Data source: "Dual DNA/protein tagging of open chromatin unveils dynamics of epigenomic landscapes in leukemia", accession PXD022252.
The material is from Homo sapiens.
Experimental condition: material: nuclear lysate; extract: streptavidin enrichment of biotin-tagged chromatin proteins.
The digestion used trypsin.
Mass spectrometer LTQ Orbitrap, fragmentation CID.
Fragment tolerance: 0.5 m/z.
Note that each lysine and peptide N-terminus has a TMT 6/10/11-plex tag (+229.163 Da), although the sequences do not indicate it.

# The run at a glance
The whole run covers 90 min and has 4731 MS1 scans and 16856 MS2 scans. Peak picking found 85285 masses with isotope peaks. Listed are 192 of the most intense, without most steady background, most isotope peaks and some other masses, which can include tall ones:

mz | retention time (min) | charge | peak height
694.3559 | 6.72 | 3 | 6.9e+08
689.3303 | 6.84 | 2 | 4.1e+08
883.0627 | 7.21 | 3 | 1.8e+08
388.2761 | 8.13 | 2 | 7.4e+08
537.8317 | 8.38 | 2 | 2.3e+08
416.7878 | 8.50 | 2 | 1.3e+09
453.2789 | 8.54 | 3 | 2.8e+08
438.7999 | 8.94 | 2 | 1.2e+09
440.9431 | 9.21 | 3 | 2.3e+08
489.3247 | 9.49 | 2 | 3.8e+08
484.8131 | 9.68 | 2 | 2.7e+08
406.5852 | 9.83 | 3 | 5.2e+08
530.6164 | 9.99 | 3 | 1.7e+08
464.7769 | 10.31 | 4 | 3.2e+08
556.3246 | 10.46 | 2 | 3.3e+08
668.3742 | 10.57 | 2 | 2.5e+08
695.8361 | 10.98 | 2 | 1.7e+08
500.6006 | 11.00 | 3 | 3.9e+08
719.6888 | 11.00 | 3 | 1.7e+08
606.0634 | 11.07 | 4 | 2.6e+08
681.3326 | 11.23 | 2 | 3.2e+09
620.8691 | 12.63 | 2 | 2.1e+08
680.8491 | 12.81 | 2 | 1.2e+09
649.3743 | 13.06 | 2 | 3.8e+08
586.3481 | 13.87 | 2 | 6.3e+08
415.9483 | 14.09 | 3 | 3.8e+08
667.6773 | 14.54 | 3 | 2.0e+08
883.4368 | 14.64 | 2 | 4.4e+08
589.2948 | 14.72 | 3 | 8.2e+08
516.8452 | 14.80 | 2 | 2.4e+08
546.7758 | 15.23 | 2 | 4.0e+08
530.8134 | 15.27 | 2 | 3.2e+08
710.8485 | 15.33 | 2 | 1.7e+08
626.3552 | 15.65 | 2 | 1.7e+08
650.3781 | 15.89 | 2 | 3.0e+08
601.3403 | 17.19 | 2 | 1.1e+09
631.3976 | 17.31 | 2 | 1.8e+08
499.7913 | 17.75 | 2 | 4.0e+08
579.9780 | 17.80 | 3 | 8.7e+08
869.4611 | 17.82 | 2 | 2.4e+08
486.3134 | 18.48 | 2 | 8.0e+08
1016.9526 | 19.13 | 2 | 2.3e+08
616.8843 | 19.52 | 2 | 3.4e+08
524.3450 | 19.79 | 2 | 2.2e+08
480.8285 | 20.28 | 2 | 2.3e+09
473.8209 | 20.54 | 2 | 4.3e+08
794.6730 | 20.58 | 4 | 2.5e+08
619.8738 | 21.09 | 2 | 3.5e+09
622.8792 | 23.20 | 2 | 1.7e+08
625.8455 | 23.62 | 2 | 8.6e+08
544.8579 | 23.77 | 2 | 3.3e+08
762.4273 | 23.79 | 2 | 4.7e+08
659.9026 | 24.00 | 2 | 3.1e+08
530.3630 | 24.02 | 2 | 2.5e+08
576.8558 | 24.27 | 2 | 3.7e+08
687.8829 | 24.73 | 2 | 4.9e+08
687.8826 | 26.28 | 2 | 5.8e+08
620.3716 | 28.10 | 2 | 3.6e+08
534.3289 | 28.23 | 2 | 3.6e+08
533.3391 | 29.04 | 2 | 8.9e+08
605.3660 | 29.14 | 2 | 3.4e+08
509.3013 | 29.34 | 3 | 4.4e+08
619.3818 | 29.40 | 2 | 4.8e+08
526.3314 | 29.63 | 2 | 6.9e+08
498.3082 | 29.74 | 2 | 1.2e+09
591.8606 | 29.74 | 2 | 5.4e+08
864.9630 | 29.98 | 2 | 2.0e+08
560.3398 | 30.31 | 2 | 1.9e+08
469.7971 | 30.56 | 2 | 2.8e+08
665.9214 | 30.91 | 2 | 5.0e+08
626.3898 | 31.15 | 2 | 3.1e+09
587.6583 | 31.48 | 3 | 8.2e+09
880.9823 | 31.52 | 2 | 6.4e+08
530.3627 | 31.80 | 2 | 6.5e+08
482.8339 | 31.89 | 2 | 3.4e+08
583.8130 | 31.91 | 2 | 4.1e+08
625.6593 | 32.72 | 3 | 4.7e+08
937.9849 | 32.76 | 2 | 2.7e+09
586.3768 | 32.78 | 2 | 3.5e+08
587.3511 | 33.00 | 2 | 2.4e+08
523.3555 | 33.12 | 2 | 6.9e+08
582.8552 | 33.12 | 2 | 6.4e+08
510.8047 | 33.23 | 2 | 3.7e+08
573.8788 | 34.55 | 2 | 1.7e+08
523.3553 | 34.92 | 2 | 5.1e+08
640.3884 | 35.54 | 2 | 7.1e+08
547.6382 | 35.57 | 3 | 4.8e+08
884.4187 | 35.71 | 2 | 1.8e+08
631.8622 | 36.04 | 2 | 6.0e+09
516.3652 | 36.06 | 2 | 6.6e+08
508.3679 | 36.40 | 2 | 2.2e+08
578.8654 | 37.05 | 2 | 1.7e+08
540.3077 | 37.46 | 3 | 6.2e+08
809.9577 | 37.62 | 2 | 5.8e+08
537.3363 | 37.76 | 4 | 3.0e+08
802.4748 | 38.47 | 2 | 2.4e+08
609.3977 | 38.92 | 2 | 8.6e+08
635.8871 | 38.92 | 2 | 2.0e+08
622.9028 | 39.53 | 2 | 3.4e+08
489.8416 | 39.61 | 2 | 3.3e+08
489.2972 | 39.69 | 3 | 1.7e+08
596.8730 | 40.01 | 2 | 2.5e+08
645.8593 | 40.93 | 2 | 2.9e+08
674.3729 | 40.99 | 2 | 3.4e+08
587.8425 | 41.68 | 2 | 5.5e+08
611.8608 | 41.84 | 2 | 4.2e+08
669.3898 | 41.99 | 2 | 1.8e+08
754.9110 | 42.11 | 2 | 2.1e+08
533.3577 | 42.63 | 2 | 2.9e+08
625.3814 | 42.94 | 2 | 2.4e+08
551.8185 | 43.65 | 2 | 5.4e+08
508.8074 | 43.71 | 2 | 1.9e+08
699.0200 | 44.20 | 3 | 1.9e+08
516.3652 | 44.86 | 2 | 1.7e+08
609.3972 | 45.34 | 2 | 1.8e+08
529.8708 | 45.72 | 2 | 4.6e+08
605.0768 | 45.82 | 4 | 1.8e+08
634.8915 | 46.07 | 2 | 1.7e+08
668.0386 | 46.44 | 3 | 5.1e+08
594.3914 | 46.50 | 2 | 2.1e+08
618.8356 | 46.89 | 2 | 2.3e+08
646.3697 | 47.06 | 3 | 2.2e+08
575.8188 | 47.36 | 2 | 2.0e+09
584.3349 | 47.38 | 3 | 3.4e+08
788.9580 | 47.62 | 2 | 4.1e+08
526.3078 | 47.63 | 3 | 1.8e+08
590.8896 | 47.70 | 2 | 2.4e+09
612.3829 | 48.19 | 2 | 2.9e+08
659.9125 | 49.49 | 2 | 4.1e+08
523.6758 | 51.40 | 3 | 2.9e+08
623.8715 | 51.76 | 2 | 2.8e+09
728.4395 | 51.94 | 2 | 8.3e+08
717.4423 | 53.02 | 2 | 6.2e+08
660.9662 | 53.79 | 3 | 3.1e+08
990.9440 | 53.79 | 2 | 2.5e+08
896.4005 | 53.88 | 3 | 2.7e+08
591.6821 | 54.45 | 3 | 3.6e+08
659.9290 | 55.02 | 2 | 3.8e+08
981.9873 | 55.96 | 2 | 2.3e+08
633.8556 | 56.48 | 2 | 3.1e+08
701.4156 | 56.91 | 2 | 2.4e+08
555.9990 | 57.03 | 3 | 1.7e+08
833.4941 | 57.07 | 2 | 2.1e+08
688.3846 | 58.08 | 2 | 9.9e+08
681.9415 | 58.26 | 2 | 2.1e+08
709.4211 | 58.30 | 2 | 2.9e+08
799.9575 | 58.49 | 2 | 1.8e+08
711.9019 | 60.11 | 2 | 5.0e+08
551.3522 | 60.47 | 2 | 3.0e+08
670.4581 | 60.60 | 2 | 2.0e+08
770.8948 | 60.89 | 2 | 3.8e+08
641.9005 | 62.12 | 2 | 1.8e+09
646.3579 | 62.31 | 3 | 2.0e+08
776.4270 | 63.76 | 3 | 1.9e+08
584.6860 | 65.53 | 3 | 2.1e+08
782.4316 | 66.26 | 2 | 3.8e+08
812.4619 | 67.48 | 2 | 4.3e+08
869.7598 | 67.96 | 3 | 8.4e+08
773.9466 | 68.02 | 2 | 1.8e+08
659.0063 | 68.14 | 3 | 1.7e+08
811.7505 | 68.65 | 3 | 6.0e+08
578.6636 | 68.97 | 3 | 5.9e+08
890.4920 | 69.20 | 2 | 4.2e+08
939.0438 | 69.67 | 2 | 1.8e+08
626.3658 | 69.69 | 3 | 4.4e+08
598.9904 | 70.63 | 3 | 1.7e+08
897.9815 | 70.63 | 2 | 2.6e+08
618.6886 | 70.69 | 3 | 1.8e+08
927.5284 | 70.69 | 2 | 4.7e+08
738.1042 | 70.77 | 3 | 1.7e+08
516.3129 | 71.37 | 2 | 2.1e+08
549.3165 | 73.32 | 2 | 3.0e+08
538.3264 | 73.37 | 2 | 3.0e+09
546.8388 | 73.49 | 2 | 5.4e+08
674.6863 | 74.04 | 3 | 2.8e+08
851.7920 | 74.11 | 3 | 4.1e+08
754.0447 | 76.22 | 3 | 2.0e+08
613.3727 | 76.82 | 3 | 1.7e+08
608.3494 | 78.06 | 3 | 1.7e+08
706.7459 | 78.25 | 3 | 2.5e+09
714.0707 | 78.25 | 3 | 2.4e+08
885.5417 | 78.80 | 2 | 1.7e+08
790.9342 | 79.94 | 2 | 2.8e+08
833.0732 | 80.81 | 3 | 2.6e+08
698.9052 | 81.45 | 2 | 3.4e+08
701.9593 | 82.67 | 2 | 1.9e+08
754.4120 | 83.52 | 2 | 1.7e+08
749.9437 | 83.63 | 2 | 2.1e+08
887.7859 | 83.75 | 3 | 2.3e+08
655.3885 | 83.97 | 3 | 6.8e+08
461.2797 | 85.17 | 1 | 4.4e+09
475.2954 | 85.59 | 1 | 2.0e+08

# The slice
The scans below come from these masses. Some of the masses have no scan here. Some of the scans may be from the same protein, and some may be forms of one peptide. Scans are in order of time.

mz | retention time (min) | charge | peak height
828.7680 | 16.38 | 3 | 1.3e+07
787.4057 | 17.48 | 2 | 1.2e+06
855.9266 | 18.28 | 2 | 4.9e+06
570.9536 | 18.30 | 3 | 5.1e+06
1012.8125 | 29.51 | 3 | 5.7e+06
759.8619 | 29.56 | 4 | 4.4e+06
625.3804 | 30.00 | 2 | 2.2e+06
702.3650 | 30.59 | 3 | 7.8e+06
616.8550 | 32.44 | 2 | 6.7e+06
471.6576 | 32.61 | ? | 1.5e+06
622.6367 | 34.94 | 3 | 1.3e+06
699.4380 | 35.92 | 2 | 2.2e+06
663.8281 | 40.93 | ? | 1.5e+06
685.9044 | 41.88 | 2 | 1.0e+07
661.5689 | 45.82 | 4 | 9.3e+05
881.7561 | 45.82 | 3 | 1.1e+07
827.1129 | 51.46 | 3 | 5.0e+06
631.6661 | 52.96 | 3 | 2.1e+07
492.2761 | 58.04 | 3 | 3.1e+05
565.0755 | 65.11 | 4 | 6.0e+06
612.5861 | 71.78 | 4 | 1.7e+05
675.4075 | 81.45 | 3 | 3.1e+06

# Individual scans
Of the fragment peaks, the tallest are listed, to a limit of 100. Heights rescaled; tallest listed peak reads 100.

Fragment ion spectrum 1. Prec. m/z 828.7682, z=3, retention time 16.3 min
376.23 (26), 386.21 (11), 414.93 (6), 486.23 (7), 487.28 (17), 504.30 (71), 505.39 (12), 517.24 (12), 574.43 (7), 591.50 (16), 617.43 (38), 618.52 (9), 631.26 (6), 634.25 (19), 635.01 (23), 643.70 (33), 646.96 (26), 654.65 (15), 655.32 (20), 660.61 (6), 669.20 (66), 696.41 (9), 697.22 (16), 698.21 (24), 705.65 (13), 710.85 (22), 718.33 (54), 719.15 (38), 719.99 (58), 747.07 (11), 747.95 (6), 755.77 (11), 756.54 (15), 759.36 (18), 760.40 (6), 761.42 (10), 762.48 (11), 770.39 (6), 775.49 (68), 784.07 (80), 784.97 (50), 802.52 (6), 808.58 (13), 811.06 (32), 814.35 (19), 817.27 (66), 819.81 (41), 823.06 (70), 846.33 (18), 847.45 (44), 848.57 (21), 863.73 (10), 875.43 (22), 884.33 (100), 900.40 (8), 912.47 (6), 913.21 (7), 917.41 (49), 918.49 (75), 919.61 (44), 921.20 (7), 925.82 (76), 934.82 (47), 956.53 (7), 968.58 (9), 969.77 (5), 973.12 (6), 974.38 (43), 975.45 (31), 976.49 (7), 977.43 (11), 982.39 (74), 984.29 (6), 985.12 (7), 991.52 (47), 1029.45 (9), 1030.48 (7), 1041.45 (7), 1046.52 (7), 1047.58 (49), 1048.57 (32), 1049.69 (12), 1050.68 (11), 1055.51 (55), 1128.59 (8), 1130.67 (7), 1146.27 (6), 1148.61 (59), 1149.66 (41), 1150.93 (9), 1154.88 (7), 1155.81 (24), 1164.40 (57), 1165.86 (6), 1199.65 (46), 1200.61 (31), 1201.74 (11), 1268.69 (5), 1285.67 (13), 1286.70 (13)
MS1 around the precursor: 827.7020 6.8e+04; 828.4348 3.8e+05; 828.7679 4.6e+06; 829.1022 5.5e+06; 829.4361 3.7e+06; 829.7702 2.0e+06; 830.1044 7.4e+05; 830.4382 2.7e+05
Peak identities: 376.23 -> y1 +K, 504.30 -> y2 +Q, 617.43 -> y3 +I, 718.33 -> y4 +T, 847.45 -> y5 +E, 918.49 -> y6 +A, 1047.58 -> y7 +E, 1148.61 -> y8 +T, 1285.67 -> y9 +H, 755.77 -> y11(2+) +PQ, 863.73 -> y14(2+) +SAG, 386.21 -> b2 +GV, 517.24 -> b3 +M, 631.26 -> b5 +GG, 759.36 -> b6 +Q, 846.33 -> b7 +S, 917.41 -> b8 +A, 974.38 -> b9 +G, 1199.65 -> b11 +PQ, 669.20 -> b12(2+) +H, 784.07 -> b14(2+) +TE, 884.33 -> b16(2+) +AE, 934.82 -> b17(2+) +T, 1055.51 -> b19(2+) +IQ, 486.23 -> y2-H2O, 487.28 -> y2-NH3, 1130.67 -> y8-H2O, 1268.69 -> y9-NH3, 591.50 -> b11-H2O(2+), 819.81 -> y13(2+) or b15(2+), 823.06 -> prec-H2O(3+), 505.39 -> y2 isotope, 618.52 -> y3 isotope, 760.40 -> b6 isotope, 848.57 -> y5 isotope, 919.61 -> y6 isotope, 975.45 -> b9 isotope, 1048.57 -> y7 isotope, 1149.66 -> y8 isotope, 1200.61 -> b11 isotope, 1286.70 -> y9 isotope
Ranking:
* GVMGGQSAGPQHTEAETIQK [high]

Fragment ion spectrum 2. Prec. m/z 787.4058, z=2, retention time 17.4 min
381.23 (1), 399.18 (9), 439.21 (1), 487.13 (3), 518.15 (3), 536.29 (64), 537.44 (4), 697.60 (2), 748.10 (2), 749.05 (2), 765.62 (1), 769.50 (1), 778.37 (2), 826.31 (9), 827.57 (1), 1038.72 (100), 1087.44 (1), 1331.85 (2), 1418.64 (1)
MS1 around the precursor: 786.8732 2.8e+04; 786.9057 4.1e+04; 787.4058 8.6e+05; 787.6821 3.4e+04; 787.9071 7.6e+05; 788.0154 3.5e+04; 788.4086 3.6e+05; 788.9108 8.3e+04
Peak identities: 439.21 -> y4, 536.29 -> y5 +P, 748.10 -> y7 +PD, 487.13 -> b3 +EGA, 697.60 -> b5 +PI, 826.31 -> b6 +E, 1038.72 -> b8 +PD, 1418.64 -> b12, 518.15 -> y5-H2O, 399.18 -> b2-NH3, 778.37 -> prec-H2O(2+), 537.44 -> y5 isotope
Ranking:
* EGAPIEPDPPVSH [high]

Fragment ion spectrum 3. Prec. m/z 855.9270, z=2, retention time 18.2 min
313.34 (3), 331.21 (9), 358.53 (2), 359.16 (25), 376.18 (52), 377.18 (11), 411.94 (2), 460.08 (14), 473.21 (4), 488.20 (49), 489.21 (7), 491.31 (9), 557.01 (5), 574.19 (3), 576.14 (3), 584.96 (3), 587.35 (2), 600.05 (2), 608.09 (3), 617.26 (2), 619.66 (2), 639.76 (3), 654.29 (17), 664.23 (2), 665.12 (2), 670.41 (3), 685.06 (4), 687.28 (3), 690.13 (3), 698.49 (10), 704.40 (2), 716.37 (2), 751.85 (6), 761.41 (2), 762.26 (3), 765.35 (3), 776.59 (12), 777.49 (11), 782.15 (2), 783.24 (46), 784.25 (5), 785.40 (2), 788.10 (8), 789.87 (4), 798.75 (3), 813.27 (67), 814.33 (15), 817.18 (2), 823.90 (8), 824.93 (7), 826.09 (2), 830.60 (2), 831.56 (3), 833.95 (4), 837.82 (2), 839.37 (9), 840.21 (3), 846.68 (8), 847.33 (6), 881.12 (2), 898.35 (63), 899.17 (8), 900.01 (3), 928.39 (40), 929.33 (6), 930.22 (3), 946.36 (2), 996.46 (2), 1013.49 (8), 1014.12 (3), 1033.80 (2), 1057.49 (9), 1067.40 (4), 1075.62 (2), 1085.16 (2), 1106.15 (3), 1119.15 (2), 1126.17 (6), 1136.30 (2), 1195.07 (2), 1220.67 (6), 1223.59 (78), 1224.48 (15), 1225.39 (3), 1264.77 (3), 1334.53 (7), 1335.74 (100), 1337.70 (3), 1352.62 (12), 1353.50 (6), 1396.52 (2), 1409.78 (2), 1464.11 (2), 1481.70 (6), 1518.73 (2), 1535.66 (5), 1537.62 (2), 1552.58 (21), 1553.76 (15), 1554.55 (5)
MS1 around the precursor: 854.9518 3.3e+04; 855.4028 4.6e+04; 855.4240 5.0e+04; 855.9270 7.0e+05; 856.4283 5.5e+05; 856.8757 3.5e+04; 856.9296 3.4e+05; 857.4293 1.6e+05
Peak identities: 376.18 -> y1 +K, 491.31 -> y2 +D, 654.29 -> y3 +Y, 783.24 -> y4 +E, 898.35 -> y5 +D, 1013.49 -> y6 +D, 1223.59 -> y8 +PL, 1352.62 -> y9 +E, 359.16 -> b1 +E, 488.20 -> b2 +E, 698.49 -> b4 +PL, 813.27 -> b5 +D, 928.39 -> b6 +D, 1057.49 -> b7 +E, 473.21 -> y2-H2O, 765.35 -> y4-H2O, 996.46 -> y6-NH3, 1334.53 -> y9-H2O, 331.21 -> a1, 460.08 -> a2, 670.41 -> a4, 377.18 -> y1 isotope, 489.21 -> b2 isotope, 784.25 -> y4 isotope, 814.33 -> b5 isotope, 899.17 -> y5 isotope, 929.33 -> b6 isotope, 1224.48 -> y8 isotope, 1353.50 -> y9 isotope
Ranking:
* EEPLDDEYDK [high]

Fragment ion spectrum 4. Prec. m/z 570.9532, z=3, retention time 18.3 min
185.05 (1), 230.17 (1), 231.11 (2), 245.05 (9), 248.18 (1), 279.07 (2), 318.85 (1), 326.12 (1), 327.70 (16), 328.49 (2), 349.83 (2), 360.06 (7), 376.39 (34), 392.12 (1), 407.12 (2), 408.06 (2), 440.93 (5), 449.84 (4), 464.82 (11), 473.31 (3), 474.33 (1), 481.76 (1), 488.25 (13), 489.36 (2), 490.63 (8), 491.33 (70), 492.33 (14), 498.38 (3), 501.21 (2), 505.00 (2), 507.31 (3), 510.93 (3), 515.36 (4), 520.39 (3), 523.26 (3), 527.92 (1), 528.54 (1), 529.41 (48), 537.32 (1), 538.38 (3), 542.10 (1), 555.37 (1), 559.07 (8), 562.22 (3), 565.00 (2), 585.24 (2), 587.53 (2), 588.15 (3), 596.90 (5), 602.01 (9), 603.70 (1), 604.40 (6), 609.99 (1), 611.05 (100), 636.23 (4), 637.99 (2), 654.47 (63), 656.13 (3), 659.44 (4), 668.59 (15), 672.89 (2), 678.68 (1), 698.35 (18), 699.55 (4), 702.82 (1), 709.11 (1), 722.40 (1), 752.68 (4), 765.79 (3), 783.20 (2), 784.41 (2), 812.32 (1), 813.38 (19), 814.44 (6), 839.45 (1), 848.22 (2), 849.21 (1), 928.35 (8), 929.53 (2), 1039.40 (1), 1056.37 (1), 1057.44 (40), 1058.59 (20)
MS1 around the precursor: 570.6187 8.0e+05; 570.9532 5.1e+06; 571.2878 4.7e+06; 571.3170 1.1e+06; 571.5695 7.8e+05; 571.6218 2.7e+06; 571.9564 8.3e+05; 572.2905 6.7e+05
Same neutral mass as scan 3, in a different charge state and at about the same time. Shared peaks include that scan's b2, b4, b5, b6, b7, y1, y2 and y3.
Peak identities: 376.39 -> y1 +K, 491.33 -> y2 +D, 654.47 -> y3 +Y, 327.70 -> y3(2+), 449.84 -> y5(2+) +DE, 507.31 -> y6(2+) +D, 488.25 -> b2 +EE, 698.35 -> b4 +PL, 813.38 -> b5 +D, 407.12 -> b5(2+), 928.35 -> b6 +D, 464.82 -> b6(2+), 1057.44 -> b7 +E, 529.41 -> b7(2+), 611.05 -> b8(2+) +Y, 668.59 -> b9(2+) +D, 473.31 -> y2-H2O, 602.01 -> b8-H2O(2+), 474.33 -> y2-H2O isotope, 489.36 -> b2 isotope, 492.33 -> y2 isotope, 814.44 -> b5 isotope, 929.53 -> b6 isotope, 1058.59 -> b7 isotope
Ranking:
* EEPLDDEYDK [high]

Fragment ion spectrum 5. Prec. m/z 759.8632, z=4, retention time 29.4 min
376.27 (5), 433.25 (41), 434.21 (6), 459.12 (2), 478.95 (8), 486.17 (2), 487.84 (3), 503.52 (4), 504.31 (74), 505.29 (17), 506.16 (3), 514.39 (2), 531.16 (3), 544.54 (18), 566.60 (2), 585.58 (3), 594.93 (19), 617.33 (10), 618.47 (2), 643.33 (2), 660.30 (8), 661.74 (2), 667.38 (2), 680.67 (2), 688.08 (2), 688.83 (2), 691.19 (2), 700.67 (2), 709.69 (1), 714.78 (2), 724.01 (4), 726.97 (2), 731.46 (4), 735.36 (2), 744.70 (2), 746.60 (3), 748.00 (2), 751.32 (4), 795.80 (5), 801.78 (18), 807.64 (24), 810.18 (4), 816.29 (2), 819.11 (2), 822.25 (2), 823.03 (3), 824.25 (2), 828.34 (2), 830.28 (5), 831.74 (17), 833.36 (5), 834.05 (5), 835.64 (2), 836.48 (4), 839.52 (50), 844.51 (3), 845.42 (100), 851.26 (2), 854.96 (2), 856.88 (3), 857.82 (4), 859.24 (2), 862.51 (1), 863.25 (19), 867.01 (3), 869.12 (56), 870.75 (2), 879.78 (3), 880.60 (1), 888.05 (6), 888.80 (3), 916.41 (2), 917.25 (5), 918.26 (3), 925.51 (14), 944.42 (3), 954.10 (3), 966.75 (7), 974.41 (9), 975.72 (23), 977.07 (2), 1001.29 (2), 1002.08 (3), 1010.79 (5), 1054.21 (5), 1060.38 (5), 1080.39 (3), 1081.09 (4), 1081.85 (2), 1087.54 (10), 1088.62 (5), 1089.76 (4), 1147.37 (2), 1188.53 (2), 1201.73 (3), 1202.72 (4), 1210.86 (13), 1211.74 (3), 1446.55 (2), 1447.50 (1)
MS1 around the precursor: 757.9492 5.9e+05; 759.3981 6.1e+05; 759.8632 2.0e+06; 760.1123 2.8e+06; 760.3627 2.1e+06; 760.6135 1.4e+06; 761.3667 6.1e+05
Peak identities: 376.27 -> y1 +K, 433.25 -> y2 +G, 504.31 -> y3 +A, 617.33 -> y4 +I, 975.72 -> y16(2+), 1060.38 -> y18(2+) +GI, 531.16 -> b3 +EGD, 660.30 -> b4 +E, 816.29 -> b6 +VG, 974.41 -> b8 +TG, 1087.54 -> b9 +I, 544.54 -> b9(2+), 594.93 -> b10(2+) +T, 831.74 -> b14(2+), 1210.86 -> b21(2+), 944.42 -> b16-H2O(2+), 434.21 -> y2 isotope, 505.29 -> y3 isotope, 618.47 -> y4 isotope, 1088.62 -> b9 isotope
Ranking:
* EGDEVGTGITDDNEDENSANQIAGK [high]

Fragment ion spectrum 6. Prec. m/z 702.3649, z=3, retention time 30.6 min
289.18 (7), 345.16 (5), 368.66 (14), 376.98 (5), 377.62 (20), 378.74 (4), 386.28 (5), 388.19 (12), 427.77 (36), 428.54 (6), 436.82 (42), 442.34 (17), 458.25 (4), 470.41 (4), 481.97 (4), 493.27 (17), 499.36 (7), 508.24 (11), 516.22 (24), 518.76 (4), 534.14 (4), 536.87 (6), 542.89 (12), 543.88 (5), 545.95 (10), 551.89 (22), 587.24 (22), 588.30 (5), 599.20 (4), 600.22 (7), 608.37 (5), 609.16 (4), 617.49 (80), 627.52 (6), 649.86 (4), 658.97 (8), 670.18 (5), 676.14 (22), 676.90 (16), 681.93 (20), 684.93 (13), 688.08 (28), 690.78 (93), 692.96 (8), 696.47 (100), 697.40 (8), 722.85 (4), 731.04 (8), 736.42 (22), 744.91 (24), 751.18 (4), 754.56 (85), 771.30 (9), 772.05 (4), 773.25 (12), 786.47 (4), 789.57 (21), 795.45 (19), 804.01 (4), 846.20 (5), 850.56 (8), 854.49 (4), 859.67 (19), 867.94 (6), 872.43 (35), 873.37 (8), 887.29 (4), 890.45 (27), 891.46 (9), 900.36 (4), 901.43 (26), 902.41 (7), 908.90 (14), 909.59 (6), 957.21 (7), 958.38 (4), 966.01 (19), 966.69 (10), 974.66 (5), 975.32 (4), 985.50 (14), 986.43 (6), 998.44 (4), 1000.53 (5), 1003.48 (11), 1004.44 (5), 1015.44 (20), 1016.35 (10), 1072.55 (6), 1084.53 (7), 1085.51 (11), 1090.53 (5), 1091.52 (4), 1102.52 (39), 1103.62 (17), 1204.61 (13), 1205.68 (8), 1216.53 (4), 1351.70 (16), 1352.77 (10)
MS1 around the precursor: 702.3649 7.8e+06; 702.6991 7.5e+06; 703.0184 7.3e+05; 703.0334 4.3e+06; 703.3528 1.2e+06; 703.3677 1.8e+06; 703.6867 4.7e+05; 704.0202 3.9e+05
Peak identities: 289.18 -> y2 +NR, 388.19 -> y3 +V, 516.22 -> y4 +Q, 617.49 -> y5 +T, 754.56 -> y6 +H, 377.62 -> y6(2+), 901.43 -> y7 +F, 1015.44 -> y8 +N, 508.24 -> y8(2+), 1102.52 -> y9 +S, 551.89 -> y9(2+), 608.37 -> y10(2+) +I, 658.97 -> y11(2+) +T, 345.16 -> b1 +D, 458.25 -> b2 +I, 587.24 -> b3 +E, 789.57 -> b5 +TT, 890.45 -> b6 +T, 1003.48 -> b7 +I, 1090.53 -> b8 +S, 545.95 -> b8(2+), 1204.61 -> b9 +N, 1351.70 -> b10 +F, 744.91 -> b11(2+) +H, 795.45 -> b12(2+) +T, 859.67 -> b13(2+) +Q, 908.90 -> b14(2+) +V, 966.01 -> b15(2+) +N, 1085.51 -> y9-NH3, 542.89 -> y9-H2O(2+), 771.30 -> b5-H2O, 985.50 -> b7-H2O, 1072.55 -> b8-H2O, 696.47 -> prec-H2O(3+), 588.30 -> b3 isotope, 891.46 -> b6 isotope, 902.41 -> y7 isotope, 986.43 -> b7-H2O isotope, 1004.44 -> b7 isotope, 1016.35 -> y8 isotope, 1103.62 -> y9 isotope, 1205.68 -> b9 isotope, 1352.77 -> b10 isotope
Ranking:
* DIETTTISNFHTQVNR [high]

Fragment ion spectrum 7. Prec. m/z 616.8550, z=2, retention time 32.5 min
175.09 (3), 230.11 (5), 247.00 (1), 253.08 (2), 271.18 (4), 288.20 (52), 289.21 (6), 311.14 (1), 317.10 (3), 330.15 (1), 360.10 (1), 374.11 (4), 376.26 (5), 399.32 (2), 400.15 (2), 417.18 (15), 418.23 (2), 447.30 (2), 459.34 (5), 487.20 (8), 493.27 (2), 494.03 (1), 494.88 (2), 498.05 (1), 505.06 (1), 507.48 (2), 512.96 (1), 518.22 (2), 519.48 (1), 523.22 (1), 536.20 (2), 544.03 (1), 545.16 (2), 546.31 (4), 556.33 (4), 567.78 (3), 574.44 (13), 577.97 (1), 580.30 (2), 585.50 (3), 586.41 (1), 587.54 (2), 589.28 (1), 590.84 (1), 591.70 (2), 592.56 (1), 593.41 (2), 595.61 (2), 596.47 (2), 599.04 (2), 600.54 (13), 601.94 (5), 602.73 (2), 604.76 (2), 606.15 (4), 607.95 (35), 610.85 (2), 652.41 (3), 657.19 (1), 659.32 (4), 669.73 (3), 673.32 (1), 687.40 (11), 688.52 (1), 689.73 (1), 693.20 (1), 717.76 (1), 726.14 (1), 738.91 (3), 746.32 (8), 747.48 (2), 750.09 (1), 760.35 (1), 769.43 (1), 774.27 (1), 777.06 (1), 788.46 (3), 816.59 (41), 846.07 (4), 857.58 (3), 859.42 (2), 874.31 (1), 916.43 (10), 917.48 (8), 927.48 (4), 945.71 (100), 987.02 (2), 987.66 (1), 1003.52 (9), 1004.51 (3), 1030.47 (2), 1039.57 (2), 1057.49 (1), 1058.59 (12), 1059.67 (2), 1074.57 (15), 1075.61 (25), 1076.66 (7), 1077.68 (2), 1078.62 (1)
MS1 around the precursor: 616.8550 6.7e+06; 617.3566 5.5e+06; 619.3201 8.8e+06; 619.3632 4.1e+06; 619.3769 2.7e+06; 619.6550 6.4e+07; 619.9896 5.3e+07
Peak identities: 175.09 -> y1 +R, 288.20 -> y2 +L, 417.18 -> y3 +E, 746.32 -> y6 +SLE, 859.42 -> y7 +L, 916.43 -> y8 +G, 317.10 -> b1 +S, 487.20 -> b3 +GL, 574.44 -> b4 +S, 687.40 -> b5 +L, 816.59 -> b6 +E, 945.71 -> b7 +E, 1058.59 -> b8 +L, 271.18 -> y2-NH3, 399.32 -> y3-H2O, 556.33 -> b4-H2O, 927.48 -> b7-H2O, 459.34 -> a3, 788.46 -> a6, 607.95 -> prec-H2O(2+), 418.23 -> y3 isotope, 688.52 -> b5 isotope, 747.48 -> y6 isotope, 1059.67 -> b8 isotope
Ranking:
* SGLSLEELR [high]

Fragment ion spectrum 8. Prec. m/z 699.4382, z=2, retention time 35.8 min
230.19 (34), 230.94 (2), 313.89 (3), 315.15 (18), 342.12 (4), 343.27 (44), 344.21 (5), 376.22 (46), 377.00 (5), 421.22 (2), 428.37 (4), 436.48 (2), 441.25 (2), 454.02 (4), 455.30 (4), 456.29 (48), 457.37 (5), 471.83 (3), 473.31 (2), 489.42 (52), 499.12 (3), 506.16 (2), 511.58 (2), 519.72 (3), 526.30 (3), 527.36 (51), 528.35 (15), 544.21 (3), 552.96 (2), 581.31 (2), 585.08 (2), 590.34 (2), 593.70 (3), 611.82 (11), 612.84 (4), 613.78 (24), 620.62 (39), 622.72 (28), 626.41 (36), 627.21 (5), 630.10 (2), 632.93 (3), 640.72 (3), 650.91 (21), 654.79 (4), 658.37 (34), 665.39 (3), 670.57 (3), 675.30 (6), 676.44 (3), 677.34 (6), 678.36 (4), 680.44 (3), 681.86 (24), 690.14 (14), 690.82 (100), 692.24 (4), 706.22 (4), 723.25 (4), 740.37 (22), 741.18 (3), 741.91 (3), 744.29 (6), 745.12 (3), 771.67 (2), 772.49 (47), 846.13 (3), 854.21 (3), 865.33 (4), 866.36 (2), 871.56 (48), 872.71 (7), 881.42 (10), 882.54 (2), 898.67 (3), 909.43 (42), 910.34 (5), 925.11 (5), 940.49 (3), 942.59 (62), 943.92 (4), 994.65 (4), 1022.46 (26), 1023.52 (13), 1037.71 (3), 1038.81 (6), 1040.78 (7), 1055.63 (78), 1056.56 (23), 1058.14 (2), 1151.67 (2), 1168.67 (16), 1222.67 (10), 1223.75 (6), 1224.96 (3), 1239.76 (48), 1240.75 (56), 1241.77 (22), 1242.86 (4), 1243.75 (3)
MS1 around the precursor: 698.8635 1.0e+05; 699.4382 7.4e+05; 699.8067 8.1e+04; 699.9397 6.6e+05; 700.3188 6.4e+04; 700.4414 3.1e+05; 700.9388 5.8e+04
Peak identities: 376.22 -> y1 +K, 489.42 -> y2 +L, 626.41 -> y3 +H, 740.37 -> y4 +N, 871.56 -> y5 +M, 942.59 -> y6 +A, 1055.63 -> y7 +L, 343.27 -> b1 +I, 456.29 -> b2 +L, 527.36 -> b3 +A, 658.37 -> b4 +M, 772.49 -> b5 +N, 909.43 -> b6 +H, 1022.46 -> b7 +L, 315.15 -> a1, 428.37 -> a2, 881.42 -> a6, 690.82 -> prec-H2O(2+), 457.37 -> b2 isotope, 627.21 -> y3 isotope, 741.18 -> y4 isotope, 872.71 -> y5 isotope, 910.34 -> b6 isotope, 1023.52 -> b7 isotope, 1056.56 -> y7 isotope
Ranking:
* ILAMNHLK [high]

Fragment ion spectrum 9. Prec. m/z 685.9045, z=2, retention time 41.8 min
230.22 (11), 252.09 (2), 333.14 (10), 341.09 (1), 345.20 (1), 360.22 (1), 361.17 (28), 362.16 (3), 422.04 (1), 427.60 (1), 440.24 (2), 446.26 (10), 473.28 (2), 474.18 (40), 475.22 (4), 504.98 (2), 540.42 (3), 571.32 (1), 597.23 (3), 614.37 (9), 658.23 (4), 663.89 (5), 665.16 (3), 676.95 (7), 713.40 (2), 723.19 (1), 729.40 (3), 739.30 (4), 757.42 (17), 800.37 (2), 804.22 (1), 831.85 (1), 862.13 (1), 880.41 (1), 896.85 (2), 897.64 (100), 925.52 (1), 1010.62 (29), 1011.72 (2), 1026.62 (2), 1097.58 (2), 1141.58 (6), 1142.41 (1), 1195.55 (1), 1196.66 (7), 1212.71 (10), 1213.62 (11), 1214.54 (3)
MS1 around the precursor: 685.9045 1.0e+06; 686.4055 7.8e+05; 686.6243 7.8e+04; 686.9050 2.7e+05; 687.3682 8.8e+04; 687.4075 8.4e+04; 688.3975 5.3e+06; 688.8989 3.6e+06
Peak identities: 345.20 -> y3 +AVR, 614.37 -> y6 +PAT, 713.40 -> y7 +V, 800.37 -> y8 +S, 897.64 -> y9 +P, 1010.62 -> y10 +L, 361.17 -> b1 +M, 474.18 -> b2 +L, 571.32 -> b3 +P, 658.23 -> b4 +S, 757.42 -> b5 +V, 925.52 -> b7 +PA, 1026.62 -> b8 +T, 1097.58 -> b9 +A, 1196.66 -> b10 +V, 597.23 -> y6-NH3, 440.24 -> y9-H2O(2+), 739.30 -> b5-H2O, 333.14 -> a1, 729.40 -> a5, 446.26 -> y4 or a2, 676.95 -> prec-H2O(2+), 362.16 -> b1 isotope, 475.22 -> b2 isotope, 1011.72 -> y10 isotope
Ranking:
* MLPSVPATAVR [high]

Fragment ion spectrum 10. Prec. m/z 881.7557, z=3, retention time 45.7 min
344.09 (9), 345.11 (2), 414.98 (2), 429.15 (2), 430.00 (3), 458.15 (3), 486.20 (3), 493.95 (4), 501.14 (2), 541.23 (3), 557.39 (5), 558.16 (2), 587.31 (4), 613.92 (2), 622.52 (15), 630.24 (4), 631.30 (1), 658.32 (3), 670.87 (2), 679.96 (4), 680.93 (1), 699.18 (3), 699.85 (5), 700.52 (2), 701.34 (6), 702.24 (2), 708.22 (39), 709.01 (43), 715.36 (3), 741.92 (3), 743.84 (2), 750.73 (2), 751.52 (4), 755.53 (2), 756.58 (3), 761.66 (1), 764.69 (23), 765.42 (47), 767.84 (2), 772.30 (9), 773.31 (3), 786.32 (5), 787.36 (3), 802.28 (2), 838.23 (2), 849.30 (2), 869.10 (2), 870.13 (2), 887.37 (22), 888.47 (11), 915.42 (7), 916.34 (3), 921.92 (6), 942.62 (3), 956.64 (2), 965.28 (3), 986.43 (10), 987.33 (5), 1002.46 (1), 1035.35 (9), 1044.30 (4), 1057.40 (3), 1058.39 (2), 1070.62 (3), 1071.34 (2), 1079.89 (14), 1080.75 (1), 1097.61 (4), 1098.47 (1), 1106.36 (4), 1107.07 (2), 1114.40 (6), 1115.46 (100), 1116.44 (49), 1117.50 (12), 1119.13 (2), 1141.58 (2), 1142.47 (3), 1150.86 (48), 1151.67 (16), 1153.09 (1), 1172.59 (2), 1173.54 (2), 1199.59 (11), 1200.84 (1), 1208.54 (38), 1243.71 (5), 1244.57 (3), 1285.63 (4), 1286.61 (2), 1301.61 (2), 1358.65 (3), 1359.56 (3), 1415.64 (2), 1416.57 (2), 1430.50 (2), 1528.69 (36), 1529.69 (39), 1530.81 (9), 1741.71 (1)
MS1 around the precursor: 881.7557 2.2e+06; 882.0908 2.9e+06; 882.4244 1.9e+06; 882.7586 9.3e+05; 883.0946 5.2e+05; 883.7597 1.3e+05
Peak identities: 344.09 -> y3 +DPL, 486.20 -> y5 +AA, 557.39 -> y6 +A, 715.36 -> y8 +SA, 1115.46 -> y12, 1285.63 -> y14 +GL, 1529.69 -> y16 +ED, 587.31 -> b4, 658.32 -> b5 +A, 786.32 -> b6 +Q, 915.42 -> b7 +E, 986.43 -> b8 +A, 1243.71 -> b10 +QE, 622.52 -> b10(2+), 1358.65 -> b11 +D, 1415.64 -> b12 +G, 708.22 -> b12(2+), 1528.69 -> b13 +L, 764.69 -> b13(2+), 1079.89 -> b20(2+), 1150.86 -> b22(2+) +AA, 1208.54 -> b23(2+) +D, 1141.58 -> b22-H2O(2+), 887.37 -> a7, 1035.35 -> b19-H2O(2+) or b19-NH3(2+), 787.36 -> b6 isotope, 916.34 -> b7 isotope, 987.33 -> b8 isotope, 1116.44 -> y12 isotope, 1244.57 -> b10 isotope, 1286.61 -> y14 isotope, 1359.56 -> b11 isotope, 1530.81 -> y16 isotope
Ranking:
* QASAAQEAQEDGLPDTSSAAAADPL [high]

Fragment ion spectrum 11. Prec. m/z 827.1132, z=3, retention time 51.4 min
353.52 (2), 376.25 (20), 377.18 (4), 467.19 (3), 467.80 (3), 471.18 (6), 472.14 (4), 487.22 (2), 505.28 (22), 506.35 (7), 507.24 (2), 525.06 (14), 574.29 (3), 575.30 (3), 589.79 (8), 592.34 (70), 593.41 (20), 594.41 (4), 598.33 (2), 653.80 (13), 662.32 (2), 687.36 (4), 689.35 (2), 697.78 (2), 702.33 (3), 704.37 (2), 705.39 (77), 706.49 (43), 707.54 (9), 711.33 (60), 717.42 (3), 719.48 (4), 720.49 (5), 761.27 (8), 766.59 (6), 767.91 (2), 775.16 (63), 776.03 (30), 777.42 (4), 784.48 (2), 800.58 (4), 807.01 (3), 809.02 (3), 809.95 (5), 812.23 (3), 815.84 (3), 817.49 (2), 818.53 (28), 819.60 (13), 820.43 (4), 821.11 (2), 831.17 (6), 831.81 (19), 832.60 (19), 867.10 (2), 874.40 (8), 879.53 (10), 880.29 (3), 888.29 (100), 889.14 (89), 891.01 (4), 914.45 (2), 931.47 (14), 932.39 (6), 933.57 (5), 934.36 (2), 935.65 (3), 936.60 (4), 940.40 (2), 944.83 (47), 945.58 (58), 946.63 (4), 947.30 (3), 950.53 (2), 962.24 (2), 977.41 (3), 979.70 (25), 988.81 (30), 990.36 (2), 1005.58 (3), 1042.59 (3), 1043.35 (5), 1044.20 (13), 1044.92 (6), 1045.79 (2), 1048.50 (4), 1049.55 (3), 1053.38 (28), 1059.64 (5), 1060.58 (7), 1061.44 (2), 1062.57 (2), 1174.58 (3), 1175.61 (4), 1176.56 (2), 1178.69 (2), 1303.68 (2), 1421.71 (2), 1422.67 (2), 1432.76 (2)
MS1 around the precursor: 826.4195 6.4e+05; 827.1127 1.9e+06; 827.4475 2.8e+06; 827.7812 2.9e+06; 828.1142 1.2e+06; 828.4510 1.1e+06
Peak identities: no assignments
Ranking: no reliable match

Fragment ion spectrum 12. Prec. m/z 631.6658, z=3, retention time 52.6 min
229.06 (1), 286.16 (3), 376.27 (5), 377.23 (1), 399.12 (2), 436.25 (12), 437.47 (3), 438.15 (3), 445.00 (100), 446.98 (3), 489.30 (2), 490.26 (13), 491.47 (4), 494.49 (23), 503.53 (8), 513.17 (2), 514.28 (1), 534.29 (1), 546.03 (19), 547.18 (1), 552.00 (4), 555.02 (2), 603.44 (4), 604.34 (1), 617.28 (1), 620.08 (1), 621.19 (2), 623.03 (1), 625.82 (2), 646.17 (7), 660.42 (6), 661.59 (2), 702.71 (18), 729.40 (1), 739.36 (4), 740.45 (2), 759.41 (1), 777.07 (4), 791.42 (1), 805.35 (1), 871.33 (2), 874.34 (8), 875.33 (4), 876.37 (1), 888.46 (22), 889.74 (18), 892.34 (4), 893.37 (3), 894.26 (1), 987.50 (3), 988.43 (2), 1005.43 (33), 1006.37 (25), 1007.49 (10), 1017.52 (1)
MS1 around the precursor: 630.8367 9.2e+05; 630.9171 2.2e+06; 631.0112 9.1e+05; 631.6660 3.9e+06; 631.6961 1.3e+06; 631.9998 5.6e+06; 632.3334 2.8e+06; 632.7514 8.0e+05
Peak identities: 376.27 -> y1 +K, 490.26 -> y2 +N, 603.44 -> y3 +L, 660.42 -> y4 +G, 888.46 -> y6 +PM, 445.00 -> y6(2+), 892.34 -> b6, 1005.43 -> b7 +I, 702.71 -> b11(2+), 874.34 -> b6-H2O, 987.50 -> b7-H2O, 494.49 -> b7-H2O(2+), 436.25 -> y6-NH3(2+) or y6-H2O(2+), 377.23 -> y1 isotope, 604.34 -> y3 isotope, 661.59 -> y4 isotope, 875.33 -> b6-H2O isotope, 893.37 -> b6 isotope, 988.43 -> b7-H2O isotope, 1006.37 -> b7 isotope
Ranking:
* EAEMDSIPMGLNK [high]

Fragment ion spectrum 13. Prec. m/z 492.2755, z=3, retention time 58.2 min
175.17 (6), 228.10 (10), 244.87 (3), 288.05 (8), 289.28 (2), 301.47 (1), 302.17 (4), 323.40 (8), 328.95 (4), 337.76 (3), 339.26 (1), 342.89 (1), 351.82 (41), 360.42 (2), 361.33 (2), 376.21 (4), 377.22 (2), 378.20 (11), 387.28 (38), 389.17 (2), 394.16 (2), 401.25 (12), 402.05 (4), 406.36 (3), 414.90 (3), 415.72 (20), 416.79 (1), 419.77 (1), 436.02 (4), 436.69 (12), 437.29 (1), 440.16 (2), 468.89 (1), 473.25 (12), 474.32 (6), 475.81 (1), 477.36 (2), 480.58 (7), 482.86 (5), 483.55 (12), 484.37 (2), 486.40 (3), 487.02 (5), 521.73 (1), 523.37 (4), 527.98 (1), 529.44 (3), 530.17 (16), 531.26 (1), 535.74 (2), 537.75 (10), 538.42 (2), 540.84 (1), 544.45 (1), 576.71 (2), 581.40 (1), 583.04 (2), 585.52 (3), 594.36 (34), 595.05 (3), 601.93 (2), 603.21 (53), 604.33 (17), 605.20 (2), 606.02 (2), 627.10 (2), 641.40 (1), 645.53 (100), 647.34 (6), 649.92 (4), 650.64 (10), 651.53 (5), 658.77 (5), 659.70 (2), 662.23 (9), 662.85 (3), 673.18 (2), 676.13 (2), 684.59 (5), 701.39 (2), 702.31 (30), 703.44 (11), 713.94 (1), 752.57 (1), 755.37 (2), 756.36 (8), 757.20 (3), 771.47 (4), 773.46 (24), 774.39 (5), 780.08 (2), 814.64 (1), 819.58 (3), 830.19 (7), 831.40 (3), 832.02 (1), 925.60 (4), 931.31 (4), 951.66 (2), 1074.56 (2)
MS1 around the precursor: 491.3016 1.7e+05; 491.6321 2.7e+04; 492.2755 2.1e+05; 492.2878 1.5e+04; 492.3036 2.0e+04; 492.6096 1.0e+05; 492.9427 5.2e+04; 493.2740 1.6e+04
Peak identities: 175.17 -> y1 +R, 288.05 -> y2 +L, 401.25 -> y3 +L, 530.17 -> y4 +E, 645.53 -> y5 +D, 323.40 -> y5(2+), 773.46 -> y6 +Q, 387.28 -> y6(2+), 436.69 -> y7(2+) +V, 603.21 -> b3 +MIE, 702.31 -> b4 +V, 351.82 -> b4(2+), 415.72 -> b5(2+) +Q, 473.25 -> b6(2+) +D, 537.75 -> b7(2+) +E, 594.36 -> b8(2+) +L, 650.64 -> b9(2+) +L, 378.20 -> y6-H2O(2+), 531.26 -> y4 isotope, 604.33 -> b3 isotope, 703.44 -> b4 isotope, 774.39 -> y6 isotope
Ranking:
* MIEVQDELLR [high]

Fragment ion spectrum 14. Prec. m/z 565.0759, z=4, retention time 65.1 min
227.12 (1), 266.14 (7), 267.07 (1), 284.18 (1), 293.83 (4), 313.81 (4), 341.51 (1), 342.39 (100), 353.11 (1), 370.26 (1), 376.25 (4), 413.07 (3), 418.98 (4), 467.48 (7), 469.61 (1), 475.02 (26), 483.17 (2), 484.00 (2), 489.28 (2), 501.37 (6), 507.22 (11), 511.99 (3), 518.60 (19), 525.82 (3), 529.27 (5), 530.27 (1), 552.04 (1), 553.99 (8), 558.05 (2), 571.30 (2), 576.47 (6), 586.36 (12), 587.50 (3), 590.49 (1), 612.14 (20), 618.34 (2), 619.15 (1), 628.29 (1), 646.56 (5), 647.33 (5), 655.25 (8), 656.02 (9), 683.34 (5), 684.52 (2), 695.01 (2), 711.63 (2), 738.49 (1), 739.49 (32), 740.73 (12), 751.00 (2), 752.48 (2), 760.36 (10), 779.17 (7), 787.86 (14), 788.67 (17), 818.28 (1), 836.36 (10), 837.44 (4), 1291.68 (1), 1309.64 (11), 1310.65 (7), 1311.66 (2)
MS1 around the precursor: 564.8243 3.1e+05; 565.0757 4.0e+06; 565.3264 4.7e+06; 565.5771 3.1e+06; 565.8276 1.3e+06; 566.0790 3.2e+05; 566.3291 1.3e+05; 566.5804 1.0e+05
Peak identities: 376.25 -> y1 +K, 489.28 -> y2 +L, 586.36 -> y3 +P, 293.83 -> y3(2+), 683.34 -> y4 +P, 342.39 -> y4(2+), 475.02 -> y7(2+) +PPA, 518.60 -> y8(2+) +S, 553.99 -> y9(2+) +A, 618.34 -> y10(2+) +E, 760.36 -> y13(2+) +PEG, 529.27 -> b3 +ADI, 739.49 -> b5 +PL, 576.47 -> b9(2+), 612.14 -> b10(2+) +A, 1309.64 -> b11 +S, 655.25 -> b11(2+), 787.86 -> b14(2+) +PPA, 751.00 -> y13-H2O(2+), 501.37 -> a3, 836.36 -> b15(2+) or b6, 530.27 -> b3 isotope, 587.50 -> y3 isotope, 684.52 -> y4 isotope, 1310.65 -> b11 isotope
Ranking:
* ADIPLPEGEASPPAPPLK [high]

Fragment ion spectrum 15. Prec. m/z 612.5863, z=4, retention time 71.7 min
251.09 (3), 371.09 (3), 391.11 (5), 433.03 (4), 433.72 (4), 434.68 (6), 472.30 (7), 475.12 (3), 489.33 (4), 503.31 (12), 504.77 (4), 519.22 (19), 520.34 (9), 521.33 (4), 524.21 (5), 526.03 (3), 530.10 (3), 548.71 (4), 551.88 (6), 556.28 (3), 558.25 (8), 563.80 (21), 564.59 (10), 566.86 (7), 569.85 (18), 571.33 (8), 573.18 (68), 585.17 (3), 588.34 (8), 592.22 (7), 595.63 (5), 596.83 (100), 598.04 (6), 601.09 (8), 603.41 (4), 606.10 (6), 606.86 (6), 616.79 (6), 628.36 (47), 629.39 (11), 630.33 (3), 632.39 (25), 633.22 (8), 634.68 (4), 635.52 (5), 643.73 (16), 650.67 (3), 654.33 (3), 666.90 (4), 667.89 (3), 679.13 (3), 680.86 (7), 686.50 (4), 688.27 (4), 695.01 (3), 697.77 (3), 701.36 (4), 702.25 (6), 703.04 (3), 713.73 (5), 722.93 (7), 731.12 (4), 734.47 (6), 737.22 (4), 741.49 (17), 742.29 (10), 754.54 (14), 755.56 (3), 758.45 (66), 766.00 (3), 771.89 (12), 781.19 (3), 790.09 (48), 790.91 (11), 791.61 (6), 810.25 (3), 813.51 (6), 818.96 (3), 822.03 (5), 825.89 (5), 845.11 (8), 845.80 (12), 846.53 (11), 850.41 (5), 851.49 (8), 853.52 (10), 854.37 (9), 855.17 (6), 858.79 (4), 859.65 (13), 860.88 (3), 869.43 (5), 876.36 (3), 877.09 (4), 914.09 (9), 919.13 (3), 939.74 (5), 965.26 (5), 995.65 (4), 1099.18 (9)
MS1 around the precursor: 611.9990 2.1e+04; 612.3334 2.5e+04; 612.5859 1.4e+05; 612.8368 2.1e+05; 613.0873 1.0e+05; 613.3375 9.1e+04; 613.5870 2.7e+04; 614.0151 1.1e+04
Peak identities: 391.11 -> y3 +TDR, 519.22 -> y4 +Q, 632.39 -> y5 +L, 754.54 -> y12(2+), 503.31 -> y12(3+), 790.09 -> y13(2+) +A, 569.85 -> y14(3+) +Q, 472.30 -> b2 +LE, 571.33 -> b3 +V, 628.36 -> b4 +G, 741.49 -> b5 +I, 869.43 -> b6 +Q, 573.18 -> b13(3+), 643.73 -> b15(3+) +VL, 758.45 -> b18(3+) +QTD, 845.11 -> y14-H2O(2+), 629.39 -> b4 isotope, 633.22 -> y5 isotope
Ranking:
* LEVGIQAM(+15.99)EHLIHVLQTDR [high]

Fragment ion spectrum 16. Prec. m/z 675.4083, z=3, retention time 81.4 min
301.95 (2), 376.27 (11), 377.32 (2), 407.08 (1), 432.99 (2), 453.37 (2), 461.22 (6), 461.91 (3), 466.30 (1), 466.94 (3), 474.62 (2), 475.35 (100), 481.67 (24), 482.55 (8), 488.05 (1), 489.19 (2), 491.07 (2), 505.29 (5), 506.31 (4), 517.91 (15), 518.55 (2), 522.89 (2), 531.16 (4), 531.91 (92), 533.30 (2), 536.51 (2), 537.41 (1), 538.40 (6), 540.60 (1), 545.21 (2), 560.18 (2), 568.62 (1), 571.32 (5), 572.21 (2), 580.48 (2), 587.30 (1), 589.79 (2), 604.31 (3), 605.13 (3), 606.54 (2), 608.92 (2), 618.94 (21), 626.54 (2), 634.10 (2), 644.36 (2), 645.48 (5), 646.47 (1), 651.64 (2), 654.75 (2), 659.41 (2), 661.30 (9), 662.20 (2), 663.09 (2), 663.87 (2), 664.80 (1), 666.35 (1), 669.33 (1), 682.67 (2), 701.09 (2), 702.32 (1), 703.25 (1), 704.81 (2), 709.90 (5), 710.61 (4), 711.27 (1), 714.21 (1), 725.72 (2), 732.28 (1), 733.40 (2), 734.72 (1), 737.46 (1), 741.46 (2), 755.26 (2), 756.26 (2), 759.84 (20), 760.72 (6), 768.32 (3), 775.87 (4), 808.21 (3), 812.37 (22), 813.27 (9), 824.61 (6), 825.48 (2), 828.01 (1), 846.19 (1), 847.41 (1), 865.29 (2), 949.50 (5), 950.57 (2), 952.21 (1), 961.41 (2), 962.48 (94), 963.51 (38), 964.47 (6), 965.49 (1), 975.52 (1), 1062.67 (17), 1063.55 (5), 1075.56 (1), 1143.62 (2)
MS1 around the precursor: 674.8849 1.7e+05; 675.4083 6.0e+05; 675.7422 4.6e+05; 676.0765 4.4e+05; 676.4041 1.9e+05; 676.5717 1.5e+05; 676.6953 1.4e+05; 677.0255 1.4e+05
Peak identities: 376.27 -> y1 +K, 661.30 -> y3 +WV, 962.48 -> y6 +PGF, 481.67 -> y6(2+), 538.40 -> y7(2+) +I, 571.32 -> b3 +DLI, 812.37 -> b5 +IQ, 949.50 -> b6 +H, 1062.67 -> b7 +I, 531.91 -> b7(2+), 580.48 -> b8(2+) +P, 475.35 -> y2 or b6(2+), 377.32 -> y1 isotope, 572.21 -> b3 isotope, 662.20 -> y3 isotope, 813.27 -> b5 isotope, 950.57 -> b6 isotope, 963.51 -> y6 isotope, 1063.55 -> b7 isotope
Ranking:
* DLIIQHIPGFWVK [high]

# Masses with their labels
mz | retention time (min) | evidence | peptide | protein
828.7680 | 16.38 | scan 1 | GVMGGQSAGPQHTEAETIQK | USO1
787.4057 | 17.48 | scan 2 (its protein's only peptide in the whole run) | EGAPIEPDPPVSH | PGAM5 (rests on one peptide)
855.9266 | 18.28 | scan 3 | EEPLDDEYDK | ZMYM4
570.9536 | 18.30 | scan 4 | EEPLDDEYDK | ZMYM4
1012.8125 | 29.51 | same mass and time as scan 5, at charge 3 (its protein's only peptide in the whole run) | EGDEVGTGITDDNEDENSANQIAGK | INTS14 (rests on one peptide)
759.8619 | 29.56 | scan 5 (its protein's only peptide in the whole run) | EGDEVGTGITDDNEDENSANQIAGK | INTS14 (rests on one peptide)
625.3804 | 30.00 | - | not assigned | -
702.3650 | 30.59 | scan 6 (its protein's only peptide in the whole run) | DIETTTISNFHTQVNR | RSBN1 (rests on one peptide)
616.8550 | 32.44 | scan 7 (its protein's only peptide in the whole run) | SGLSLEELR | KIF1B (rests on one peptide)
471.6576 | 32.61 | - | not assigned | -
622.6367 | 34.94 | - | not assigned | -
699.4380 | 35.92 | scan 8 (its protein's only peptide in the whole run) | ILAMNHLK | HEATR1 (rests on one peptide)
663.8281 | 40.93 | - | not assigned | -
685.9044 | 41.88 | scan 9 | MLPSVPATAVR | ZMYM4
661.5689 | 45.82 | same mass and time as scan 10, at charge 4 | QASAAQEAQEDGLPDTSSAAAADPL | EHMT1
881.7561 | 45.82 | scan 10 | QASAAQEAQEDGLPDTSSAAAADPL | EHMT1
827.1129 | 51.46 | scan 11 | not assigned | -
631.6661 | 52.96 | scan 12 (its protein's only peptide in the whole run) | EAEMDSIPMGLNK | DHX8 (rests on one peptide)
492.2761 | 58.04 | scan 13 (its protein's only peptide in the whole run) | MIEVQDELLR | CENPU (rests on one peptide)
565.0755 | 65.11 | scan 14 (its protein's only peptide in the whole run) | ADIPLPEGEASPPAPPLK | ATP6V0A2 (rests on one peptide)
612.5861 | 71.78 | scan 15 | LEVGIQAM(+15.99)EHLIHVLQTDR | USO1
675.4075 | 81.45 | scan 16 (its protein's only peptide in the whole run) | DLIIQHIPGFWVK | TSPYL2 (rests on one peptide)

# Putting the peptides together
- Scans 1 and 15: 2 peptides of General vesicular transport factor p115 (USO1, O60763). These scans cover residues 6-25 and 55-73 of its 962 residues.
- Scans 3, 4 and 9: 2 peptides of Zinc finger MYM-type protein 4 (ZMYM4, Q5VZL5). These scans cover residues 251-260 and 328-338 of its 1548 residues.